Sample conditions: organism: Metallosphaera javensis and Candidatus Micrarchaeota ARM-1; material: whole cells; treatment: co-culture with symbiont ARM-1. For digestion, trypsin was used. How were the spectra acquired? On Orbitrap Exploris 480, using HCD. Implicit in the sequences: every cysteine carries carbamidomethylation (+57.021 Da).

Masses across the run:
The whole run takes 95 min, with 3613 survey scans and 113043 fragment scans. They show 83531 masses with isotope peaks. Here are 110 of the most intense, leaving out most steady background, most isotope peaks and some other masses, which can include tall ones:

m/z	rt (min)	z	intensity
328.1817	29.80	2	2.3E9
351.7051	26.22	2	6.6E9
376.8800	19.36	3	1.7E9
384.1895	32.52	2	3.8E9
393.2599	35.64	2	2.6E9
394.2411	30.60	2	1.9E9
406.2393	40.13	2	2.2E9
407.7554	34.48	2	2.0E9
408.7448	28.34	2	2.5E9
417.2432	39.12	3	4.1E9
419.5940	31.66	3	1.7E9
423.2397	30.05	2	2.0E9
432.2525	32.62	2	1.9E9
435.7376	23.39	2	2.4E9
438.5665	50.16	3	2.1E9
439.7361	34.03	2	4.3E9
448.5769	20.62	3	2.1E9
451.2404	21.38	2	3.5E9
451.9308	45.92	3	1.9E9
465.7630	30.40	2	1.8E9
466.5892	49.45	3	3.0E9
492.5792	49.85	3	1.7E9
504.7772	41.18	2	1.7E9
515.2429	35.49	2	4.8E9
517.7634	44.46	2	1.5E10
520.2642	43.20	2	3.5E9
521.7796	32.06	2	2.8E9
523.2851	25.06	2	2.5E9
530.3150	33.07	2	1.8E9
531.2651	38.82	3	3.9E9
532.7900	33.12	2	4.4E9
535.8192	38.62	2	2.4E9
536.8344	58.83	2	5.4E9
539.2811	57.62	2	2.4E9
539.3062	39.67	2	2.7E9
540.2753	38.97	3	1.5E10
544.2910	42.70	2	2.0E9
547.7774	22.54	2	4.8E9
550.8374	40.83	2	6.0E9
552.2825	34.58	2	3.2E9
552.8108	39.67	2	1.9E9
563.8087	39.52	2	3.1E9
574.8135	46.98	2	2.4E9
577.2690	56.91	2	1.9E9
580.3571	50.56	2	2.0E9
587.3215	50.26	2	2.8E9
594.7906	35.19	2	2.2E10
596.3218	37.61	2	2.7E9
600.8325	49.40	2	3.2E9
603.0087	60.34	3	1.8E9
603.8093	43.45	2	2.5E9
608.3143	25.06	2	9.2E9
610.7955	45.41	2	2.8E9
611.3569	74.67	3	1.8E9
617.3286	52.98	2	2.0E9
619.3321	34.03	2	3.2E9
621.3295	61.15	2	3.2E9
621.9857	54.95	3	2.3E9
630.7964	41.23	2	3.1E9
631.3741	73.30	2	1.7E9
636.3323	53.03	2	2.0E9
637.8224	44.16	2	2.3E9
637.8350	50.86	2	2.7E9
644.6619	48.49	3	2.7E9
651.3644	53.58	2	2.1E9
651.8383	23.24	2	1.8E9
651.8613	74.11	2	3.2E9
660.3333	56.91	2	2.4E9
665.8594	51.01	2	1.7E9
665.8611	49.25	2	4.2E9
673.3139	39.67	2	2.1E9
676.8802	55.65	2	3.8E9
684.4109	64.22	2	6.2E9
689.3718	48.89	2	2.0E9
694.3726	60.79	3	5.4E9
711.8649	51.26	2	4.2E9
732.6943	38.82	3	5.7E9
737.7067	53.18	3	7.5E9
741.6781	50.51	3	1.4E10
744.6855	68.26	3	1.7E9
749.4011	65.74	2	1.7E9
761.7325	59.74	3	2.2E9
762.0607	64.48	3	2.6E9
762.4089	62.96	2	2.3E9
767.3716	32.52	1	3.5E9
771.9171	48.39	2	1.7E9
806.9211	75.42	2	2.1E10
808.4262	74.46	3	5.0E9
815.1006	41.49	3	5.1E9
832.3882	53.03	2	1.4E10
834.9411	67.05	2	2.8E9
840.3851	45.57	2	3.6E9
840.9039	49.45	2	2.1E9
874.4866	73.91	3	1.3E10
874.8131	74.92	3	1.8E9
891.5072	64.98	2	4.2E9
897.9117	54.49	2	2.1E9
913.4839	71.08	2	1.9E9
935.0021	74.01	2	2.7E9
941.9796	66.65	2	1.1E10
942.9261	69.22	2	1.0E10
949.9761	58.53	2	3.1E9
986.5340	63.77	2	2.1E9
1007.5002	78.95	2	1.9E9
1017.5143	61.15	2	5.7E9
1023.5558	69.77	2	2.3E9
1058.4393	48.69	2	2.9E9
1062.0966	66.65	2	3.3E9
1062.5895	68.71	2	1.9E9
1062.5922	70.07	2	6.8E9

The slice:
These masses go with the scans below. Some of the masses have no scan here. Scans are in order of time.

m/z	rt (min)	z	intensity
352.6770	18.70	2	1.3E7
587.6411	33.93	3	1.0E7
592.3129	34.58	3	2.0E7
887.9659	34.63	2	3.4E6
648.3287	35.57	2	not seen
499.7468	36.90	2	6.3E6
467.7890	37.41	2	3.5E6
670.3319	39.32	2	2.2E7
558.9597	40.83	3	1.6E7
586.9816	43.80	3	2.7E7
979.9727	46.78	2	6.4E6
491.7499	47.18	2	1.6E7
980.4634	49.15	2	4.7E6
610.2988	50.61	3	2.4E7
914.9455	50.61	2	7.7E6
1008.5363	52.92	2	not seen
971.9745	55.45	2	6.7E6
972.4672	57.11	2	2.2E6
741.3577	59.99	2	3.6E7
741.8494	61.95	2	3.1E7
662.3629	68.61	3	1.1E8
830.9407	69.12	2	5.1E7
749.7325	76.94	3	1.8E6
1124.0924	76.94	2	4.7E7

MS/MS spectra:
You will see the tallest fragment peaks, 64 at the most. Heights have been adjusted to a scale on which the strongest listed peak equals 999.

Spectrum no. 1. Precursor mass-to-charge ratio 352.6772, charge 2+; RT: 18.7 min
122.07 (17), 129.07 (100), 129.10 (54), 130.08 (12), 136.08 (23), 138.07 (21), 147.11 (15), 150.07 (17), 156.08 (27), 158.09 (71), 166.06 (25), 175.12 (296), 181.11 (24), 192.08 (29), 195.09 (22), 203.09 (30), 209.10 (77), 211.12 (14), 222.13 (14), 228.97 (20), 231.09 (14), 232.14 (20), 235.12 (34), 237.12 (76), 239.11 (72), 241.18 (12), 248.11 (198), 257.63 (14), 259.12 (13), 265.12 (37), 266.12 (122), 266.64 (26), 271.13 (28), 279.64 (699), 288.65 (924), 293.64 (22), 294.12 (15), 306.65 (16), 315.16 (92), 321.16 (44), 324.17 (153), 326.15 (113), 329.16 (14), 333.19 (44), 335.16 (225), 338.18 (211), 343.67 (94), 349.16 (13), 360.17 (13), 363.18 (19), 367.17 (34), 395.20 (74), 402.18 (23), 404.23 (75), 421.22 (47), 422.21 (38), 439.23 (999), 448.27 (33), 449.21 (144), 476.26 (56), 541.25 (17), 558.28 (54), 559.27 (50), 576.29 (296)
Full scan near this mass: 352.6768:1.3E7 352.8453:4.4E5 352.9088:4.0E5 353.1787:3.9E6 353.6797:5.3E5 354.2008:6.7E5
Ions assigned: no ion series assigned
Putative peptide: no confident match

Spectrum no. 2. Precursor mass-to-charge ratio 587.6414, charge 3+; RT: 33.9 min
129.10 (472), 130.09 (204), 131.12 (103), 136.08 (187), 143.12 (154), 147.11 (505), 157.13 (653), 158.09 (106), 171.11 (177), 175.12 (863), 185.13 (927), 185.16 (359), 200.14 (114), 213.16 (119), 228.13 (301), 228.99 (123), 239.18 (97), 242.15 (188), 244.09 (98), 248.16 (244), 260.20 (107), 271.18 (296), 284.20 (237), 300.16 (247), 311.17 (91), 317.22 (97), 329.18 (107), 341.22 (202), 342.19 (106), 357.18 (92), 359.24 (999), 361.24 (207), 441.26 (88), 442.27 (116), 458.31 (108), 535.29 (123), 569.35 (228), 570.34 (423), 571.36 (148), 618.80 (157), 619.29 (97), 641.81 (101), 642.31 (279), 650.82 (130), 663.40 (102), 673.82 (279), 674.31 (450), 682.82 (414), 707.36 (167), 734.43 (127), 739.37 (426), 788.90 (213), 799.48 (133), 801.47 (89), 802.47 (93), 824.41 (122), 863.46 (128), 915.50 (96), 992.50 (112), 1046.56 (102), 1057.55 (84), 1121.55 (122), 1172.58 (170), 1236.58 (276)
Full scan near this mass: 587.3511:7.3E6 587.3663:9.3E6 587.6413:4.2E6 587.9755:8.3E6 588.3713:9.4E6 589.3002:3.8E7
Ions assigned: 147.11 [y1]; 260.20 [y2]; 317.22 [y3]; 535.29 [y5]; 663.40 [y6]; 734.43 [y7]; 863.46 [y8]; 992.50 [y9]; 1121.55 [y10]; 1236.58 [y11]; 618.80 [y11^2]; 682.82 [y12^2]; 739.37 [y13^2]; 788.90 [y14^2]; 824.41 [y15^2]; 185.13 [b2]; 284.20 [b3]; 129.10 [y1-H2O]; 130.09 [y1-NH3]; 1057.55 [y10-CH4SO]; 1172.58 [y11-CH4SO]; 650.82 [y12-CH4SO^2]; 673.82 [y12-H2O^2]; 674.31 [y12-NH3^2]; 707.36 [y13-CH4SO^2]; 157.13 [a2]; 271.18 [internal-AKA]; 311.17 [internal-EAK-H2O]; 329.18 [internal-EAK]
Putative peptide: LAVIQDEEEAKAM(ox)GIK
Reliability: 0.99
Other contenders: none in contention

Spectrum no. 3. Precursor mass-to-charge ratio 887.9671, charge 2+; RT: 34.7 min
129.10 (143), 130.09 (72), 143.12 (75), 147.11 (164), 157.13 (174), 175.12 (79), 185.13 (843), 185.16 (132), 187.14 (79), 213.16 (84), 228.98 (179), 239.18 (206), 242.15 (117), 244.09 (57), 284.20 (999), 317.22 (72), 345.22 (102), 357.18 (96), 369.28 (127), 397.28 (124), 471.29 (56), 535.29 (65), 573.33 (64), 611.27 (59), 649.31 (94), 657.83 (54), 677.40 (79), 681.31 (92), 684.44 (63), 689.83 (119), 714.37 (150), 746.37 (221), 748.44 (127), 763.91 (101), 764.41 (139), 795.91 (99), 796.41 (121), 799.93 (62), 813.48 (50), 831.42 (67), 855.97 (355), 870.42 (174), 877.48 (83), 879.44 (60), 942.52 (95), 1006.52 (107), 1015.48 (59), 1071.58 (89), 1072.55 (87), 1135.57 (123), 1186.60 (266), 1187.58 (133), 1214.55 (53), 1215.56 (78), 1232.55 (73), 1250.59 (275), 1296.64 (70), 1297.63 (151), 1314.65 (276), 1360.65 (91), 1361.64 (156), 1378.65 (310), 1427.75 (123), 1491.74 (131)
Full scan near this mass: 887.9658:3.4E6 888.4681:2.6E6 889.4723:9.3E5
Compared with scan 2, this peptide measures about 14.02 Da heavier. Recurring here: scan 2's b2, b3, y1, y3 and y5. Shifted by that mass: scan 2's y7 to 748.44, y8 to 877.48, y9 to 1006.52, y10 to 1135.57, y11 to 1250.59.
Ions assigned: 147.11 [y1]; 317.22 [y3]; 535.29 [y5]; 677.40 [y6]; 748.44 [y7]; 877.48 [y8]; 1006.52 [y9]; 1135.57 [y10]; 1250.59 [y11]; 1378.65 [y12]; 689.83 [y12^2]; 1491.74 [y13]; 746.37 [y13^2]; 795.91 [y14^2]; 831.42 [y15^2]; 185.13 [b2]; 284.20 [b3]; 397.28 [b4]; 129.10 [y1-H2O]; 130.09 [y1-NH3]; 471.29 [y5-CH4SO]; 684.44 [y7-CH4SO]; 813.48 [y8-CH4SO]; 942.52 [y9-CH4SO]; 1186.60 [y11-CH4SO]; 1314.65 [y12-CH4SO]; 1360.65 [y12-H2O]; 1361.64 [y12-NH3]; 657.83 [y12-CH4SO^2]; 1427.75 [y13-CH4SO]; 714.37 [y13-CH4SO^2]; 763.91 [y14-CH4SO^2]; 157.13 [a2]; 369.28 [a4]; 855.97 [prec-CH4SO^2]; 879.44 [prec-NH3^2]; 213.16 [internal-VI]; 242.15 [internal-IQ]; 244.09 [internal-QD]; 357.18 [internal-IQD]; 764.41 [y14-CH4SO^2 isotope]; 796.41 [y14^2 isotope]
Putative peptide: LAVIQDEEEAK(me)AM(ox)GIK
Reliability: 0.90
Other contenders: none in contention

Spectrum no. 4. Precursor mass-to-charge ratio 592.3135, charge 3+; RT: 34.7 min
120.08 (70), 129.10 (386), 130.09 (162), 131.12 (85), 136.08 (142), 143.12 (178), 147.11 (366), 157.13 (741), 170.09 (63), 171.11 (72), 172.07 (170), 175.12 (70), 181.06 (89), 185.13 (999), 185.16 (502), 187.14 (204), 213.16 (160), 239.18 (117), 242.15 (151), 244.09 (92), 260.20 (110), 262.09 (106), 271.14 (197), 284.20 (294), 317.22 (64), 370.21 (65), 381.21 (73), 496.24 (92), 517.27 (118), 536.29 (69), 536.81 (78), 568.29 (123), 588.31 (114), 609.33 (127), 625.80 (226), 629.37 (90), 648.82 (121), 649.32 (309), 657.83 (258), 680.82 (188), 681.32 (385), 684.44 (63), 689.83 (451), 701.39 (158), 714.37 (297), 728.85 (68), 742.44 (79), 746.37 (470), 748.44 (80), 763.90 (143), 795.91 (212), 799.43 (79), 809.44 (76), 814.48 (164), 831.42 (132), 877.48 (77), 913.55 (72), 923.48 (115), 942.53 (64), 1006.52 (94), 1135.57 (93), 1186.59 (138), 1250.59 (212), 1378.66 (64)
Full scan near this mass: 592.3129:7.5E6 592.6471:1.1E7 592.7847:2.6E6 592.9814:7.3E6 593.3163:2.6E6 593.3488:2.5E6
Same neutral mass as scan 3, in a different charge state and at about the same time. Shared peaks include that scan's y9, y10, y11, y12, y12^2, y13^2, y14^2 and y15^2.
Ions assigned: 147.11 [y1]; 260.20 [y2]; 317.22 [y3]; 748.44 [y7]; 877.48 [y8]; 1006.52 [y9]; 1135.57 [y10]; 568.29 [y10^2]; 1250.59 [y11]; 625.80 [y11^2]; 1378.66 [y12]; 689.83 [y12^2]; 746.37 [y13^2]; 795.91 [y14^2]; 831.42 [y15^2]; 185.13 [b2]; 284.20 [b3]; 129.10 [y1-H2O]; 130.09 [y1-NH3]; 684.44 [y7-CH4SO]; 942.53 [y9-CH4SO]; 536.29 [y10-CH4SO^2]; 1186.59 [y11-CH4SO]; 657.83 [y12-CH4SO^2]; 680.82 [y12-H2O^2]; 681.32 [y12-NH3^2]; 714.37 [y13-CH4SO^2]; 763.90 [y14-CH4SO^2]; 799.43 [y15-CH4SO^2]; 157.13 [a2]; 143.12 [internal-AV-CO]; 171.11 [internal-AV]; 185.16 [internal-VI-CO]; 213.16 [internal-VI]; 242.15 [internal-IQ]
Putative peptide: LAVIQDEEEAK(me)AM(ox)GIK
Reliability: 0.85
Other contenders: none in contention

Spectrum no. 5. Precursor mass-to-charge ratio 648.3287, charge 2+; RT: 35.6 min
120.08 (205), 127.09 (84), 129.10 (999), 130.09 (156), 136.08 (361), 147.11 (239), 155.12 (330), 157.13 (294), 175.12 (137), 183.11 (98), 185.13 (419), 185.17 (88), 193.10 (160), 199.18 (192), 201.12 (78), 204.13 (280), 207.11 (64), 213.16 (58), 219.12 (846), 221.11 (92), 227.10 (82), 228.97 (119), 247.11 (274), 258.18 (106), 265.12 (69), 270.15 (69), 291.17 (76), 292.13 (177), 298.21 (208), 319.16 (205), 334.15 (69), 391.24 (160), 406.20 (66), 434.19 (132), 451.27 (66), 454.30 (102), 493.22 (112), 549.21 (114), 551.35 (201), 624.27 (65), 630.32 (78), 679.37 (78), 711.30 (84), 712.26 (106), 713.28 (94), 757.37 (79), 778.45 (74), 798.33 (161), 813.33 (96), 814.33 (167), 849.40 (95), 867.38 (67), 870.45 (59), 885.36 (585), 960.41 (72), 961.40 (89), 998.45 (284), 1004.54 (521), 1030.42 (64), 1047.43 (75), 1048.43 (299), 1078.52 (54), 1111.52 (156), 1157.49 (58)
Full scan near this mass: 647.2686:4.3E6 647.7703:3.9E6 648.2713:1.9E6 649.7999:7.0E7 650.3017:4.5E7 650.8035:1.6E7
Ions assigned: 147.11 [y1]; 204.13 [y2]; 291.17 [y3]; 493.22 [y5]; 624.27 [y6]; 711.30 [y7]; 798.33 [y8]; 885.36 [y9]; 998.45 [y10]; 1111.52 [y11]; 185.13 [b2]; 298.21 [b3]; 129.10 [y1-H2O]; 130.09 [y1-NH3]; 157.13 [a2]
Putative peptide: AIIISSSMSDSGK
Reliability: 0.99
Other contenders: none in contention

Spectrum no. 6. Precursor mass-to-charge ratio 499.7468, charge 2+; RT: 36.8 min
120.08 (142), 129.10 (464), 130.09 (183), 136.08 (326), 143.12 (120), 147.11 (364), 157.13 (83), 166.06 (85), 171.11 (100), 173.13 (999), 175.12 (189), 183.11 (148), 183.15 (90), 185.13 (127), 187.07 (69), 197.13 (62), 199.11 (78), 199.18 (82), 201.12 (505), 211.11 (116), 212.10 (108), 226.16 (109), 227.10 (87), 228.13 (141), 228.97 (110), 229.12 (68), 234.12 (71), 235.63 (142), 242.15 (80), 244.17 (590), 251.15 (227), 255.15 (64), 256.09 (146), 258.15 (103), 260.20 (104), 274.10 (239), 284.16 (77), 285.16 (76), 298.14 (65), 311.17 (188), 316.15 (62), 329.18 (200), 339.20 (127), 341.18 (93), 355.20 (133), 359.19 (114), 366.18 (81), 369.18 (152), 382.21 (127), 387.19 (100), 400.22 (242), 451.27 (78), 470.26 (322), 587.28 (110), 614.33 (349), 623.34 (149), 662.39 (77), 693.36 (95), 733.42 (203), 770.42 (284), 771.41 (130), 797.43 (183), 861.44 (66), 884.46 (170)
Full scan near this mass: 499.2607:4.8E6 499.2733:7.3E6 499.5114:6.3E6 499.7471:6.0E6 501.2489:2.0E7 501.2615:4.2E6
Ions assigned: 147.11 [y1]; 260.20 [y2]; 623.34 [y5]; 129.10 [y1-H2O]; 130.09 [y1-NH3]; 136.08 [imm(Y)]
Putative peptide: M(ox)DIYEAIK
Reliability: 0.90
Other contenders: none in contention

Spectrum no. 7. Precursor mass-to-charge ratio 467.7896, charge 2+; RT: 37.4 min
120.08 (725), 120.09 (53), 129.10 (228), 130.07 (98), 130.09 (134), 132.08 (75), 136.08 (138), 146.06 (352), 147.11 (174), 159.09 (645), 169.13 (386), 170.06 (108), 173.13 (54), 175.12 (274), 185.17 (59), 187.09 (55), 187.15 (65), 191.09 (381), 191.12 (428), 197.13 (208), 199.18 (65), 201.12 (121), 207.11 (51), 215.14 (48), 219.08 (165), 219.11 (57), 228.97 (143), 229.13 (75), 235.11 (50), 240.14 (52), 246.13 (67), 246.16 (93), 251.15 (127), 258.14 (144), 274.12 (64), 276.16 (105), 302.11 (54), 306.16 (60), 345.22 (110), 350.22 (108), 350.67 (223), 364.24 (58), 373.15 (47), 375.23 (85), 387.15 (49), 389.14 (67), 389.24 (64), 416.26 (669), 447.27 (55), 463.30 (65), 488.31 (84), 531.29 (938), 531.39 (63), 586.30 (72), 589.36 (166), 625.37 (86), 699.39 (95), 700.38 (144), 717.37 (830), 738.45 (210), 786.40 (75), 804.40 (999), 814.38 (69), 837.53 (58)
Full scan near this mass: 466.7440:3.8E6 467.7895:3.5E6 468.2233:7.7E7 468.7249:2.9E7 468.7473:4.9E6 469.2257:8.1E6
Ions assigned: 147.11 [y1]; 276.16 [y2]; 375.23 [y3]; 488.31 [y4]; 625.37 [y5]; 738.45 [y6]; 837.53 [y7]; 197.13 [b2]; 447.27 [b4]; 129.10 [y1-H2O]; 130.09 [y1-NH3]; 258.14 [y2-H2O]; 169.13 [a2]
Putative peptide: PVIHLVEK
Reliability: 0.90
Other contenders: none in contention

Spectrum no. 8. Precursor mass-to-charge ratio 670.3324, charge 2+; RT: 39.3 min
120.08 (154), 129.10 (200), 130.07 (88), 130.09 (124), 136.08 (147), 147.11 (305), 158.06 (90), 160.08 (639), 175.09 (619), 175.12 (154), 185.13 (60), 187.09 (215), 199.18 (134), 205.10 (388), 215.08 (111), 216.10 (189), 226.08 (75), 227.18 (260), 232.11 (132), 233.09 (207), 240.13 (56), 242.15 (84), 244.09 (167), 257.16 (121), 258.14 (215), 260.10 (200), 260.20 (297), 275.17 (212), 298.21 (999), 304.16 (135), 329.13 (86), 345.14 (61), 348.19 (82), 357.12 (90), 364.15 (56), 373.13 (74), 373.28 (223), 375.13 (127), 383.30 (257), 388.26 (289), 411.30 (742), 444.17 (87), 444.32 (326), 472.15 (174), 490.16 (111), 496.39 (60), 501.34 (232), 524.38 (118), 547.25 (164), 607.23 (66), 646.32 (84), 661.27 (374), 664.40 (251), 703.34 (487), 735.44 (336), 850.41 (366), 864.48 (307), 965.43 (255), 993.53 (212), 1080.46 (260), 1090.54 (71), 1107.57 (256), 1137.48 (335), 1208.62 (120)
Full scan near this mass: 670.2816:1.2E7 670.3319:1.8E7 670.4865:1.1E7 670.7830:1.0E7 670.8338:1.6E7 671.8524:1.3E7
Ions assigned: 147.11 [y1]; 275.17 [y2]; 388.26 [y3]; 501.34 [y4]; 664.40 [y5]; 735.44 [y6]; 864.48 [y7]; 993.53 [y8]; 1107.57 [y9]; 1208.62 [y10]; 233.09 [b2]; 129.10 [y1-H2O]; 130.09 [y1-NH3]; 257.16 [y2-H2O]; 258.14 [y2-NH3]; 1090.54 [y9-NH3]; 215.08 [b2-H2O]; 329.13 [b3-H2O]; 205.10 [a2]; 345.14 [internal-TNE]; 348.19 [internal-AYL]; 364.15 [internal-EAY]; 373.13 [internal-NEE]; 444.17 [internal-NEEA]; 136.08 [imm(Y)]
Putative peptide: MTNEEAYLLQK
Reliability: 0.99
Other contenders: none in contention

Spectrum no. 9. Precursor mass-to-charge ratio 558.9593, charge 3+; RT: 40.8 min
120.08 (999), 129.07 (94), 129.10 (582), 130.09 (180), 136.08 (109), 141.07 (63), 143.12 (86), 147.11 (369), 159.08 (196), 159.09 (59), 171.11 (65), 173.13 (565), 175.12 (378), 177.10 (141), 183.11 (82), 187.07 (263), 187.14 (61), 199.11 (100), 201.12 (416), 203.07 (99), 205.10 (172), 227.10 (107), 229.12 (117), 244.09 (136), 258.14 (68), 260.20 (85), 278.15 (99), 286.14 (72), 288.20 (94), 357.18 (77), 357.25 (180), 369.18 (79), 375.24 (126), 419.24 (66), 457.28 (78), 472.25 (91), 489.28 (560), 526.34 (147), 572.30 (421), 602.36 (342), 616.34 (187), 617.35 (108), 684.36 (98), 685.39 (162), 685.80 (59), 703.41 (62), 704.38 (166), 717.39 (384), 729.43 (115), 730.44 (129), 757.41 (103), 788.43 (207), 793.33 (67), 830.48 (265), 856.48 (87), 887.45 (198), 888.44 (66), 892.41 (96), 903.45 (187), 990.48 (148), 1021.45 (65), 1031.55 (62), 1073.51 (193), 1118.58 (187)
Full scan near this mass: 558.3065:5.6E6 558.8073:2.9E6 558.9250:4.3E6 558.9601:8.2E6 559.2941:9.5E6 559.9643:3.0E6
Ions assigned: 175.12 [y1]; 288.20 [y2]; 375.24 [y3]; 489.28 [y4]; 602.36 [y5]; 717.39 [y6]; 788.43 [y7]; 903.45 [y8]; 990.48 [y9]; 457.28 [b5]; 572.30 [b6]; 685.39 [b7]; 887.45 [b9]; 1073.51 [b11]; 472.25 [y4-NH3]; 199.11 [b2-NH3]; 244.09 [internal-GAD]; 258.14 [internal-SIG]
Putative peptide: KSIGADISDADINSIR
Reliability: 0.99
Other contenders: none in contention

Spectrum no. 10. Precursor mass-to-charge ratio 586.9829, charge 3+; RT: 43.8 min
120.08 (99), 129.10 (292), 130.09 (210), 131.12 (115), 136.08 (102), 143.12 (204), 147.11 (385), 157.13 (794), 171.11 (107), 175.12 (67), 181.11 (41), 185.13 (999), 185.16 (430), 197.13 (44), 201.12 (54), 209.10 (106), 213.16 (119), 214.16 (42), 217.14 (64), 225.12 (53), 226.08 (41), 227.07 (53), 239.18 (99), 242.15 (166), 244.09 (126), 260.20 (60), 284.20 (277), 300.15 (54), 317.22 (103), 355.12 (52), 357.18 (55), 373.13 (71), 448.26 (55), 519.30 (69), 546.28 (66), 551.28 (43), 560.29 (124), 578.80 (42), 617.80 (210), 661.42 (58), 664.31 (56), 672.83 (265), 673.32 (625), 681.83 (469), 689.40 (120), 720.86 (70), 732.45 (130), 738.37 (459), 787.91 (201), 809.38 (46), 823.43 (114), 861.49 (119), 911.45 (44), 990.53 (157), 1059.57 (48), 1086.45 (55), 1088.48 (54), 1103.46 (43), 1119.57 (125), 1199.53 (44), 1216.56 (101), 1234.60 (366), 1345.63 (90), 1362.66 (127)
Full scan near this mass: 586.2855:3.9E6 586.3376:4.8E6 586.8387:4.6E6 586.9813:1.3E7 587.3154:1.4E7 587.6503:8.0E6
Relative to scan 4, the neutral mass is about 15.99 Da lighter. Shared peaks include that scan's b2, b3, y1, y2 and y3. Shifted by that mass, divided by the ion's charge: that scan's y7 to 732.45, y8 to 861.49, y9 to 990.53, y10 to 1119.57, y10^2 to 560.29.
Ions assigned: 147.11 [y1]; 260.20 [y2]; 317.22 [y3]; 448.26 [y4]; 519.30 [y5]; 732.45 [y7]; 861.49 [y8]; 990.53 [y9]; 1119.57 [y10]; 560.29 [y10^2]; 1234.60 [y11]; 617.80 [y11^2]; 1362.66 [y12]; 681.83 [y12^2]; 738.37 [y13^2]; 787.91 [y14^2]; 823.43 [y15^2]; 185.13 [b2]; 284.20 [b3]; 129.10 [y1-H2O]; 130.09 [y1-NH3]; 551.28 [y10-H2O^2]; 1345.63 [y12-NH3]; 672.83 [y12-H2O^2]; 673.32 [y12-NH3^2]; 157.13 [a2]; 143.12 [internal-AV-CO]; 171.11 [internal-AV]; 185.16 [internal-VI-CO]; 213.16 [internal-VI]; 214.16 [internal-AK(me)]; 242.15 [internal-IQ]; 244.09 [internal-QD]; 355.12 [internal-QDE-H2O]; 357.18 [internal-IQD]; 373.13 [internal-QDE]
Putative peptide: LAVIQDEEEAK(me)AMGIK
Reliability: 0.85
Other contenders: none in contention

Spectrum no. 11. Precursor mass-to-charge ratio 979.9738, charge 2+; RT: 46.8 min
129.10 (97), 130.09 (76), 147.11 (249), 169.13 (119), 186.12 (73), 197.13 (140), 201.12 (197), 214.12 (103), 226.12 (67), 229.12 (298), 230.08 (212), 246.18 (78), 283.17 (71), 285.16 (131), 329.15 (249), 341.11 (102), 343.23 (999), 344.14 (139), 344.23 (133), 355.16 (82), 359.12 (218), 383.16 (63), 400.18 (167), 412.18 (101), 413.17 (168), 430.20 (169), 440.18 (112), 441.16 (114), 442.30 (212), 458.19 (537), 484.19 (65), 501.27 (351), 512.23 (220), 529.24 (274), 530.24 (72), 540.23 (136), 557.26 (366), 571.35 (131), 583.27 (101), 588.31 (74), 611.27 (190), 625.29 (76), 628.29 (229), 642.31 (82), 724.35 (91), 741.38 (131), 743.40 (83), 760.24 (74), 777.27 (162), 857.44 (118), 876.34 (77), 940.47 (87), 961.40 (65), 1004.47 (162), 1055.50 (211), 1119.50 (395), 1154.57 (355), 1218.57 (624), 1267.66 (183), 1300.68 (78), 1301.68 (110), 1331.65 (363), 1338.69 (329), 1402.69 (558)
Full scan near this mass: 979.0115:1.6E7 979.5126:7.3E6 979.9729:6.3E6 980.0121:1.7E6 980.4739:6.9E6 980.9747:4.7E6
Ions assigned: 147.11 [y1]; 246.18 [y2]; 343.23 [y3]; 442.30 [y4]; 857.44 [y8]; 1004.47 [y9]; 1119.50 [y10]; 1218.57 [y11]; 1331.65 [y12]; 1402.69 [y13]; 229.12 [b2]; 344.14 [b3]; 458.19 [b4]; 557.26 [b5]; 628.29 [b6]; 741.38 [b7]; 129.10 [y1-H2O]; 130.09 [y1-NH3]; 940.47 [y9-CH4SO]; 1055.50 [y10-CH4SO]; 1154.57 [y11-CH4SO]; 1267.66 [y12-CH4SO]; 1338.69 [y13-CH4SO]; 440.18 [b4-H2O]; 441.16 [b4-NH3]; 540.23 [b5-NH3]; 611.27 [b6-NH3]; 724.35 [b7-NH3]; 201.12 [a2]; 430.20 [a4]; 169.13 [internal-VP-CO]; 186.12 [internal-NV-CO]; 197.13 [internal-VP]; 214.12 [internal-NV]; 230.08 [internal-DN]; 285.16 [internal-NVA]; 329.15 [internal-DNV]; 341.11 [internal-EDN-H2O]; 359.12 [internal-EDN]; 400.18 [internal-DNVA]
Putative peptide: VEDNVAIVDM(ox)NGDEVPVK
Reliability: 0.99
Other contenders: none in contention

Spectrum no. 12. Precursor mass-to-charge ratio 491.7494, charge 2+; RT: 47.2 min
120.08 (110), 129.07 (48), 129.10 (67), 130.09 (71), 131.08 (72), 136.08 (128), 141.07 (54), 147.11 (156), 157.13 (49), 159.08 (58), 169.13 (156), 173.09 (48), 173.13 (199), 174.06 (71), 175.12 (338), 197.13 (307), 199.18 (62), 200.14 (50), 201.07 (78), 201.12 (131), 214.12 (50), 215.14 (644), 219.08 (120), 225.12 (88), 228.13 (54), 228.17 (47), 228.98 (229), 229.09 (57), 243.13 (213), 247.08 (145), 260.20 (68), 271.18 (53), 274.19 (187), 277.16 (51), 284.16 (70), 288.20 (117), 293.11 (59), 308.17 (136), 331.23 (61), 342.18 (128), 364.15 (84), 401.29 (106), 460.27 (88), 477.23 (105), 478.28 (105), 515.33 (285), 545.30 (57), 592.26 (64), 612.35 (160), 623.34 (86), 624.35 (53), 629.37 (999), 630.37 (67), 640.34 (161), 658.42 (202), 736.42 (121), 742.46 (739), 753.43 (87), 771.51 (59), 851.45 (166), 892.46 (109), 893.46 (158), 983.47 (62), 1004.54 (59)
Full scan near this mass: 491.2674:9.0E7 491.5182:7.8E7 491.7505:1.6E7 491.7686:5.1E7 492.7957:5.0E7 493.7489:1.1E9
Compared with scan 6, the neutral mass is about 15.99 Da lighter. The peaks in common include that scan's y1, y2 and y5.
Ions assigned: 147.11 [y1]; 260.20 [y2]; 331.23 [y3]; 460.27 [y4]; 623.34 [y5]; 736.42 [y6]; 851.45 [y7]; 247.08 [b2]; 129.10 [y1-H2O]; 130.09 [y1-NH3]; 219.08 [a2]; 136.08 [imm(Y)]
Putative peptide: MDIYEAIK
Reliability: 0.90
Other contenders: none in contention

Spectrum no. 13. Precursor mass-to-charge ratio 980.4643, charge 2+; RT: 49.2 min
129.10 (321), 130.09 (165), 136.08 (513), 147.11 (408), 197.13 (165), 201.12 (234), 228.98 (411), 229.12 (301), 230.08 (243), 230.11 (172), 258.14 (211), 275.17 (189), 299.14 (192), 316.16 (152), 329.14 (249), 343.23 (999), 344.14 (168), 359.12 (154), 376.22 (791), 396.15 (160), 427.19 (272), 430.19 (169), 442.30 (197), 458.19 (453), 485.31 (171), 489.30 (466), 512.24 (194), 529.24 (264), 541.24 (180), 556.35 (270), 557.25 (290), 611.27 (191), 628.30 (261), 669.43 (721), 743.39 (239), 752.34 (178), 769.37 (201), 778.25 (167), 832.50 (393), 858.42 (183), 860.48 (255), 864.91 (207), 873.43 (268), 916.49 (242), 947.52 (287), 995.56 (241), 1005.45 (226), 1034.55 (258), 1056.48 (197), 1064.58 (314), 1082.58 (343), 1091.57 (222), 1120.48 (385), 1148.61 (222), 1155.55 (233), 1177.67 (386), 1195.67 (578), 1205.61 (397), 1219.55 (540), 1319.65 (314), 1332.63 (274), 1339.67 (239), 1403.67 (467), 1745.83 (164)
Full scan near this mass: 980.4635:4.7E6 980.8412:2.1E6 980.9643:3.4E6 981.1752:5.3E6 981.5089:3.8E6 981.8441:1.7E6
Against scan 11, this peptide measures about 0.98 Da heavier. Shared peaks include scan 11's b2, b3, b4, b5, b6, y1, y3 and y4. Shifted by that mass: that scan's y8 to 858.42, y9 to 1005.45, y10 to 1120.48, y11 to 1219.55, y12 to 1332.63.
Ions assigned: 147.11 [y1]; 343.23 [y3]; 442.30 [y4]; 743.39 [y7]; 858.42 [y8]; 1005.45 [y9]; 1120.48 [y10]; 1219.55 [y11]; 1332.63 [y12]; 1403.67 [y13]; 229.12 [b2]; 344.14 [b3]; 458.19 [b4]; 557.25 [b5]; 628.30 [b6]; 129.10 [y1-H2O]; 130.09 [y1-NH3]; 1056.48 [y10-CH4SO]; 1155.55 [y11-CH4SO]; 1339.67 [y13-CH4SO]; 611.27 [b6-NH3]; 201.12 [a2]; 430.19 [a4]; 329.14 [internal-DNV]; 359.12 [internal-EDN]
Putative peptide: VEDNVAIVDM(ox)N(deam)GDEVPVK
Reliability: 0.99
Other contenders: none in contention

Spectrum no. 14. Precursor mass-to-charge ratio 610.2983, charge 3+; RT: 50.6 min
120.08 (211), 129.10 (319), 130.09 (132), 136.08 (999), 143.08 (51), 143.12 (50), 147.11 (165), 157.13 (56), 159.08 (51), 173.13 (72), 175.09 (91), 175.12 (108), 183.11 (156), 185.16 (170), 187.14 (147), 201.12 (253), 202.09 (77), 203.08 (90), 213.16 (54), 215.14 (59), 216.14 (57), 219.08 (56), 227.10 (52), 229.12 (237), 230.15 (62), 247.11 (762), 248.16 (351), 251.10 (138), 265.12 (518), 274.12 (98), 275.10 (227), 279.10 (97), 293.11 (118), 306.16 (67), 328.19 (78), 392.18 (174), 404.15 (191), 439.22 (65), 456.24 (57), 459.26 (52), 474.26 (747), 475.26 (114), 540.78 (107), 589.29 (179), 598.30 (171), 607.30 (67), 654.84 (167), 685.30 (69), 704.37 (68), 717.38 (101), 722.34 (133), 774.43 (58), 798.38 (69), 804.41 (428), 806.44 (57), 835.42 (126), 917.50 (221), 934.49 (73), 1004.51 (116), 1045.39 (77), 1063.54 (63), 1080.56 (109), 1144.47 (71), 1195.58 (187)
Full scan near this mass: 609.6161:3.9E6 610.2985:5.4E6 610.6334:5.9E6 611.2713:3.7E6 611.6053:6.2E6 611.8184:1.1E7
Ions assigned: no ion series assigned
Putative peptide: unidentified

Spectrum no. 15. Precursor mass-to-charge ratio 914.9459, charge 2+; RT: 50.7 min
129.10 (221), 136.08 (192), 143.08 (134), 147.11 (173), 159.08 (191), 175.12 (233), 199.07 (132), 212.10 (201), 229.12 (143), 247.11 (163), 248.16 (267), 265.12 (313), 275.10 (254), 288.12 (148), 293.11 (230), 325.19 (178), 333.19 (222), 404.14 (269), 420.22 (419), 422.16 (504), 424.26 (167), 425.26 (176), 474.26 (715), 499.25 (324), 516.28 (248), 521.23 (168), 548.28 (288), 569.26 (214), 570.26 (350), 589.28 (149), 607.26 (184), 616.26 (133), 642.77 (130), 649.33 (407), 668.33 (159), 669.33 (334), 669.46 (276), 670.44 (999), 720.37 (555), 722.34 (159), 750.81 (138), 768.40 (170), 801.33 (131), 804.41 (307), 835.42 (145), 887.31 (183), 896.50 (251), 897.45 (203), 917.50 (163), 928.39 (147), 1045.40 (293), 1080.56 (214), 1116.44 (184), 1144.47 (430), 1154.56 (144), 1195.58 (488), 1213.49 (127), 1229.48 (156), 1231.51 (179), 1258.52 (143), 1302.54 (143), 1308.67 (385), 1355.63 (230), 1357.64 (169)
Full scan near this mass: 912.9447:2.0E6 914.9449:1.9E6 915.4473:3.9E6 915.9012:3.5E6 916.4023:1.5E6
Ions assigned: no ion series assigned
Putative peptide: not identified

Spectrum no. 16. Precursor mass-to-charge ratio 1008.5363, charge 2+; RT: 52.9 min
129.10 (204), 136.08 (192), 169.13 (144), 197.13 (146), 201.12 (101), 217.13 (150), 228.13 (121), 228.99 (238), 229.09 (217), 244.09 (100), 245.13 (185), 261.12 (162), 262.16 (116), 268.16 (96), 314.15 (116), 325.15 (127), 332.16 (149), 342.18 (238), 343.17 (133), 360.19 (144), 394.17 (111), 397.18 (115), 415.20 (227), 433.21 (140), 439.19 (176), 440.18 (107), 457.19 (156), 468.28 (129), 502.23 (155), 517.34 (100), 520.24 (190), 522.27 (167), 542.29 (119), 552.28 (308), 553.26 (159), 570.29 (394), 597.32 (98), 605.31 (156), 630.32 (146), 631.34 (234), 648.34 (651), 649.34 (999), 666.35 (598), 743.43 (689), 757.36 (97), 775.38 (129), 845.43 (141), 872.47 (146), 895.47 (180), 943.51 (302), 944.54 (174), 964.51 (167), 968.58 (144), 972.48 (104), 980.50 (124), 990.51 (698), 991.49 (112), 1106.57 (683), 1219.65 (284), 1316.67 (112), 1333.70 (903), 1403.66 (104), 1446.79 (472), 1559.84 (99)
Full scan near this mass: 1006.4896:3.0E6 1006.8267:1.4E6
Ions assigned: 517.34 [y4]; 743.43 [y6]; 872.47 [y7]; 943.51 [y8]; 1106.57 [y9]; 1219.65 [y10]; 1333.70 [y11]; 1446.79 [y12]; 343.17 [b3]; 570.29 [b5]; 129.10 [y1-H2O]; 1316.67 [y11-NH3]; 325.15 [b3-H2O]; 439.19 [b4-H2O]; 440.18 [b4-NH3]; 552.28 [b5-H2O]; 553.26 [b5-NH3]; 666.35 [b6-NH3]; 201.12 [a2]; 542.29 [a5]; 228.13 [internal-NL]; 229.09 [internal-NN]; 342.18 [internal-NNL]; 468.28 [internal-PELK]; 136.08 [imm(Y)]
Putative peptide: EVNNLINIYAEPELKEK
Reliability: 0.99
Other contenders: none in contention

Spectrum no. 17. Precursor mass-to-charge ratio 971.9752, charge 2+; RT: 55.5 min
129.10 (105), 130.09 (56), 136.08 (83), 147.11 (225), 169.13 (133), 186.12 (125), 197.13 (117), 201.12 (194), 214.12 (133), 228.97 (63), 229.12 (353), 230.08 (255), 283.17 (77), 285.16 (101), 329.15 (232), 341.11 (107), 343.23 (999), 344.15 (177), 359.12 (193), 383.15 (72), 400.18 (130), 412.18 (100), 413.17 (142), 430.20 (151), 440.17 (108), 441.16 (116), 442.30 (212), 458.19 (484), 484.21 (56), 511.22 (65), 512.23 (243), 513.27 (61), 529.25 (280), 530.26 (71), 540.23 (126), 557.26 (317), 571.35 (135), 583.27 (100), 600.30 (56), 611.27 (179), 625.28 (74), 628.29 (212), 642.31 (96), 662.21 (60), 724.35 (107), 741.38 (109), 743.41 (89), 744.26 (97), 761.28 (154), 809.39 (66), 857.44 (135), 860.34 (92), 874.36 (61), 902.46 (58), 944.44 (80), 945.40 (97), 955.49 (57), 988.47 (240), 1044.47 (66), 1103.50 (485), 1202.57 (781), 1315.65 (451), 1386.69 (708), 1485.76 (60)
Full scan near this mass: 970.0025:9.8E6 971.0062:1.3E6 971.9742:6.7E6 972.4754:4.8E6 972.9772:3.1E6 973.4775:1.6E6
Against scan 11, this peptide measures about 16.00 Da lighter. Recurring here: scan 11's b4, b5, b6, b7, y1, y3, y4 and y8. Shifted by that mass: that scan's y9 to 988.47, y10 to 1103.50, y11 to 1202.57, y12 to 1315.65, y13 to 1386.69.
Ions assigned: 147.11 [y1]; 343.23 [y3]; 442.30 [y4]; 571.35 [y5]; 857.44 [y8]; 988.47 [y9]; 1103.50 [y10]; 1202.57 [y11]; 1315.65 [y12]; 1386.69 [y13]; 1485.76 [y14]; 229.12 [b2]; 344.15 [b3]; 458.19 [b4]; 557.26 [b5]; 628.29 [b6]; 741.38 [b7]; 129.10 [y1-H2O]; 130.09 [y1-NH3]; 440.17 [b4-H2O]; 441.16 [b4-NH3]; 540.23 [b5-NH3]; 611.27 [b6-NH3]; 724.35 [b7-NH3]; 201.12 [a2]; 430.20 [a4]; 600.30 [a6]; 169.13 [internal-VP-CO]; 186.12 [internal-NV-CO]; 197.13 [internal-VP]; 214.12 [internal-NV]; 230.08 [internal-DN]; 285.16 [internal-NVA]; 329.15 [internal-DNV]; 341.11 [internal-EDN-H2O]; 359.12 [internal-EDN]; 400.18 [internal-DNVA]
Putative peptide: VEDNVAIVDMNGDEVPVK
Reliability: 0.99
Other contenders: none in contention

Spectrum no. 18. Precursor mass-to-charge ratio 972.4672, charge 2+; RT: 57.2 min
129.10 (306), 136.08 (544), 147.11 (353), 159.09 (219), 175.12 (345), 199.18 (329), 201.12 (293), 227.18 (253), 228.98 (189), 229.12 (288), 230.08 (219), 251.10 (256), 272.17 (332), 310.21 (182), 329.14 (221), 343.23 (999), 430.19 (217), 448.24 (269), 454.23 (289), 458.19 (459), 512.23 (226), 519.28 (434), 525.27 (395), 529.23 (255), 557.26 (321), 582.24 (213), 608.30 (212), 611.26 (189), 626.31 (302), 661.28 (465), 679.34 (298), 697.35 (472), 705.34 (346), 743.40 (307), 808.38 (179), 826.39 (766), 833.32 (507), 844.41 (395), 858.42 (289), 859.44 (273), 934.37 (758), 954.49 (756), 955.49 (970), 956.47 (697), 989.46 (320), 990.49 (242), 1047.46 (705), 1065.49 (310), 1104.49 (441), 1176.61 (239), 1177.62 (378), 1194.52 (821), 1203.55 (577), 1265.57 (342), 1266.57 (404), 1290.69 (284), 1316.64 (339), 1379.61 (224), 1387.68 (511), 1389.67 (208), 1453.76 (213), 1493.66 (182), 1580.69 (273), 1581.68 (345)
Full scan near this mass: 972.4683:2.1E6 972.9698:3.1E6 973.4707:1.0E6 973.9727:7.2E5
Compared with scan 17, the neutral mass is about 0.98 Da heavier. The peaks in common include that scan's b2, b4, b5, y1 and y3. Moved by the same mass: that scan's y8 to 858.42, y9 to 989.46, y10 to 1104.49, y11 to 1203.55, y12 to 1316.64.
Ions assigned: 147.11 [y1]; 343.23 [y3]; 743.40 [y7]; 858.42 [y8]; 989.46 [y9]; 1104.49 [y10]; 1203.55 [y11]; 1316.64 [y12]; 1387.68 [y13]; 229.12 [b2]; 458.19 [b4]; 557.26 [b5]; 129.10 [y1-H2O]; 611.26 [b6-NH3]; 201.12 [a2]; 430.19 [a4]; 329.14 [internal-DNV]
Putative peptide: VEDNVAIVDMN(deam)GDEVPVK
Reliability: 0.98
Other contenders: none in contention

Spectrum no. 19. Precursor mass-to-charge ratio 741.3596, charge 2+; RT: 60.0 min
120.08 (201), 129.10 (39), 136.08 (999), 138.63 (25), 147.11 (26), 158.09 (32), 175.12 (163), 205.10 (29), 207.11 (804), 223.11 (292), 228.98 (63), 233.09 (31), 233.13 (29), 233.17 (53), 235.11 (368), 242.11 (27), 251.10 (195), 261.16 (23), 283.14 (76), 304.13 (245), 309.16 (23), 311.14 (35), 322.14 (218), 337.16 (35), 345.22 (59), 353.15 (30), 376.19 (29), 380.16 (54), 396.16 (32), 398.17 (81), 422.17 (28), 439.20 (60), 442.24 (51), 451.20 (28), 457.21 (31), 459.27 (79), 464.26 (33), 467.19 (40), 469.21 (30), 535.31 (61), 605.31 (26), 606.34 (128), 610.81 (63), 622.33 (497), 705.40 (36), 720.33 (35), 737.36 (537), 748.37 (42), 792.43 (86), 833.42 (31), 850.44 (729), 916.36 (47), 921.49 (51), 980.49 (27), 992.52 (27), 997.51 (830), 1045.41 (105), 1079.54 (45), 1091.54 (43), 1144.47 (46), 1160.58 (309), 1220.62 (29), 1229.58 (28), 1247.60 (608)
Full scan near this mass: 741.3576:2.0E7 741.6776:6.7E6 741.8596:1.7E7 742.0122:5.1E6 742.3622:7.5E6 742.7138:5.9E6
Ions assigned: 175.12 [y1]; 345.22 [y3]; 459.27 [y4]; 622.33 [y5]; 737.36 [y6]; 850.44 [y7]; 997.51 [y8]; 1160.58 [y9]; 1247.60 [y10]; 235.11 [b2]; 322.14 [b3]; 158.09 [y1-NH3]; 442.24 [y4-NH3]; 605.31 [y5-NH3]; 720.33 [y6-NH3]; 833.42 [y7-NH3]; 980.49 [y8-NH3]; 1229.58 [y10-H2O]; 304.13 [b3-H2O]; 467.19 [b4-H2O]; 207.11 [a2]; 223.11 [internal-YS-CO]; 233.09 [internal-YS-H2O]; 233.17 [internal-FL-CO]; 251.10 [internal-YS]; 261.16 [internal-FL]; 283.14 [internal-YF-CO]; 311.14 [internal-YF]; 376.19 [internal-FLD]; 380.16 [internal-SYF-H2O]; 398.17 [internal-SYF]; 120.08 [imm(F)]; 136.08 [imm(Y)]
Putative peptide: AYSYFLDYNGLR
Reliability: 0.99
Other contenders: none in contention

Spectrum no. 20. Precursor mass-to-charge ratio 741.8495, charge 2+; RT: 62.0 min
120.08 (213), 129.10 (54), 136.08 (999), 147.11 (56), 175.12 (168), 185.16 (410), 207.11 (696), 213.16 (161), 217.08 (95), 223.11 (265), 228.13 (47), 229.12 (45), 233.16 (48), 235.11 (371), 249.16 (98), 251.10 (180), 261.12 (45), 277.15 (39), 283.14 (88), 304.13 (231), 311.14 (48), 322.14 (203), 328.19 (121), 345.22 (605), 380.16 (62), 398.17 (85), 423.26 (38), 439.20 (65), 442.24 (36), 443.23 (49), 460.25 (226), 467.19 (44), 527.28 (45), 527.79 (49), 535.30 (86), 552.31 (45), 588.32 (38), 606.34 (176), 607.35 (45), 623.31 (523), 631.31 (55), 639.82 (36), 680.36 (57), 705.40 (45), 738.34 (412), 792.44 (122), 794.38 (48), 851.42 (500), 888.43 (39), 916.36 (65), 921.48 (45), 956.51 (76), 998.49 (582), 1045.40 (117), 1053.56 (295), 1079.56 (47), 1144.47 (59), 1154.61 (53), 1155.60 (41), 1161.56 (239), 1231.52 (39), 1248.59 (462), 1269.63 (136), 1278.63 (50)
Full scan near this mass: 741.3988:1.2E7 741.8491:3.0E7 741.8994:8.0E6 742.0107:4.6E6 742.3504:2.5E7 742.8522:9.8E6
Against scan 19, this peptide measures about 0.98 Da heavier. The peaks in common include that scan's b2, b3, y1 and y3. Shifted by that mass: scan 19's y4 to 460.25, y5 to 623.31, y6 to 738.34, y7 to 851.42, y8 to 998.49.
Ions assigned: 175.12 [y1]; 345.22 [y3]; 460.25 [y4]; 623.31 [y5]; 738.34 [y6]; 851.42 [y7]; 998.49 [y8]; 1161.56 [y9]; 1248.59 [y10]; 235.11 [b2]; 322.14 [b3]; 442.24 [y4-H2O]; 443.23 [y4-NH3]; 304.13 [b3-H2O]; 467.19 [b4-H2O]; 207.11 [a2]; 223.11 [internal-YS-CO]; 229.12 [internal-LD]; 251.10 [internal-YS]; 283.14 [internal-YF-CO]; 311.14 [internal-YF]; 380.16 [internal-SYF-H2O]; 398.17 [internal-SYF]; 120.08 [imm(F)]; 136.08 [imm(Y)]
Putative peptide: AYSYFLDYN(deam)GLR
Reliability: 0.99
Other contenders: none in contention

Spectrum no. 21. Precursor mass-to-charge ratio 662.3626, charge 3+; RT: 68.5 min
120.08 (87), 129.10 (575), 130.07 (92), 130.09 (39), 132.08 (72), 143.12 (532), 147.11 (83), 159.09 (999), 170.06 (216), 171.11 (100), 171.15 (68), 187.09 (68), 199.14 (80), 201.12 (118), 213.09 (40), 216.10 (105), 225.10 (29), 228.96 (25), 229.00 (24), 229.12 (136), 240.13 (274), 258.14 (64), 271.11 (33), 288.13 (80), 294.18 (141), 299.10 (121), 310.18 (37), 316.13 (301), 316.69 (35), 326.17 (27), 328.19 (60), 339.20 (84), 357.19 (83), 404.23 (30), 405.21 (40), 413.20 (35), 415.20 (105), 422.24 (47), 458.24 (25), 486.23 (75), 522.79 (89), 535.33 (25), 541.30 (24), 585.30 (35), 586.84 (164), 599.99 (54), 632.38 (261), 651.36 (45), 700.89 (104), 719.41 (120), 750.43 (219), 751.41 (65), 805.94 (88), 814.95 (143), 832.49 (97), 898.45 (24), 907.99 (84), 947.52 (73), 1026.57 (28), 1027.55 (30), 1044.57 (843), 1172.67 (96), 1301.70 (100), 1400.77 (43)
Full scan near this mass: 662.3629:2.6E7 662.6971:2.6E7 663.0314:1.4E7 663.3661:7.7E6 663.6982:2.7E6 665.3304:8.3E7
Ions assigned: no ion series assigned
Putative peptide: unknown

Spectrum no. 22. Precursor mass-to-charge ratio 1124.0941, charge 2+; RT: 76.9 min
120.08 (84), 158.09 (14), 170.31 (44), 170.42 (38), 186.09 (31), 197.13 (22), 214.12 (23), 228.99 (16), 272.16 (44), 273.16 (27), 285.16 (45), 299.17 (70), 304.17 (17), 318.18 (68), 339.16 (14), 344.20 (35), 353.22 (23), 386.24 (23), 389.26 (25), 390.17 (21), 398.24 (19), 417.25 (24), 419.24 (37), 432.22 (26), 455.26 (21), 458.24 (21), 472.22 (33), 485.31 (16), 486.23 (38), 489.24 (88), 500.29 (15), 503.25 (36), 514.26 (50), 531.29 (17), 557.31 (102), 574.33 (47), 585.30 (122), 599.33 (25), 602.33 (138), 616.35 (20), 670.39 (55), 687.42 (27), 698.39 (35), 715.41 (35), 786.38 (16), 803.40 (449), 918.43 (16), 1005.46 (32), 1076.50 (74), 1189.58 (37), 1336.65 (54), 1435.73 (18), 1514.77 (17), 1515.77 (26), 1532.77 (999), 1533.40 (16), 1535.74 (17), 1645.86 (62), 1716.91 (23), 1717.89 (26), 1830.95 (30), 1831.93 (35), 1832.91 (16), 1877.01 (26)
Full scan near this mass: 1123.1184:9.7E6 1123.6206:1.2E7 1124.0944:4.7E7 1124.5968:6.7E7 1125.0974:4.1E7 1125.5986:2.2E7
Ions assigned: 419.24 [y3]; 803.40 [y7]; 918.43 [y8]; 1005.46 [y9]; 1076.50 [y10]; 1189.58 [y11]; 1336.65 [y12]; 1435.73 [y13]; 1532.77 [y14]; 1645.86 [y15]; 1830.95 [y17]; 318.18 [b3]; 417.25 [b4]; 531.29 [b5]; 602.33 [b6]; 715.41 [b7]; 158.09 [y1-NH3]; 786.38 [y7-NH3]; 1514.77 [y14-H2O]; 514.26 [b5-NH3]; 585.30 [b6-NH3]; 698.39 [b7-NH3]; 574.33 [a6]; 687.42 [a7]; 186.09 [internal-NA]; 197.13 [internal-PV]; 214.12 [internal-VN]; 272.16 [internal-IAS]; 285.16 [internal-VNA]; 299.17 [internal-NAI]; 304.17 [internal-GFV]; 344.20 [internal-PVF]; 398.24 [internal-VNAI]; 432.22 [internal-FVNA]; 120.08 [imm(F)]; 1515.77 [y14-H2O isotope]
Putative peptide: IGFVNAIPVFIASDPTGEFPR
Reliability: 0.99
Other contenders: none in contention

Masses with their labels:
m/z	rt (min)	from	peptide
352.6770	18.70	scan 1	no label
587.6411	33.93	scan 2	LAVIQDEEEAKAM(ox)GIK
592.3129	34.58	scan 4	LAVIQDEEEAK(me)AM(ox)GIK
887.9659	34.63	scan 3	LAVIQDEEEAK(me)AM(ox)GIK
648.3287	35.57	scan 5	AIIISSSMSDSGK
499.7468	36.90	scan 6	M(ox)DIYEAIK
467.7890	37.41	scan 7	PVIHLVEK
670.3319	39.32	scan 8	MTNEEAYLLQK
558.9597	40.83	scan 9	KSIGADISDADINSIR
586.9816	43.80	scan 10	LAVIQDEEEAK(me)AMGIK
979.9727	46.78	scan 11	VEDNVAIVDM(ox)NGDEVPVK
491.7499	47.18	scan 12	MDIYEAIK
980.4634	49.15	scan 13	VEDNVAIVDM(ox)N(deam)GDEVPVK
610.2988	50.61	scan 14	no label
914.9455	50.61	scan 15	no label
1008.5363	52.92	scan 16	EVNNLINIYAEPELKEK
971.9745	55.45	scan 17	VEDNVAIVDMNGDEVPVK
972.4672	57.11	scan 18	VEDNVAIVDMN(deam)GDEVPVK
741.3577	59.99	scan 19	AYSYFLDYNGLR
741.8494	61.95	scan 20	AYSYFLDYN(deam)GLR
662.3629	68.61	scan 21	no label
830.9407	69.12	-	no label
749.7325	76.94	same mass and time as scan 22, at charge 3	IGFVNAIPVFIASDPTGEFPR
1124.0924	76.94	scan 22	IGFVNAIPVFIASDPTGEFPR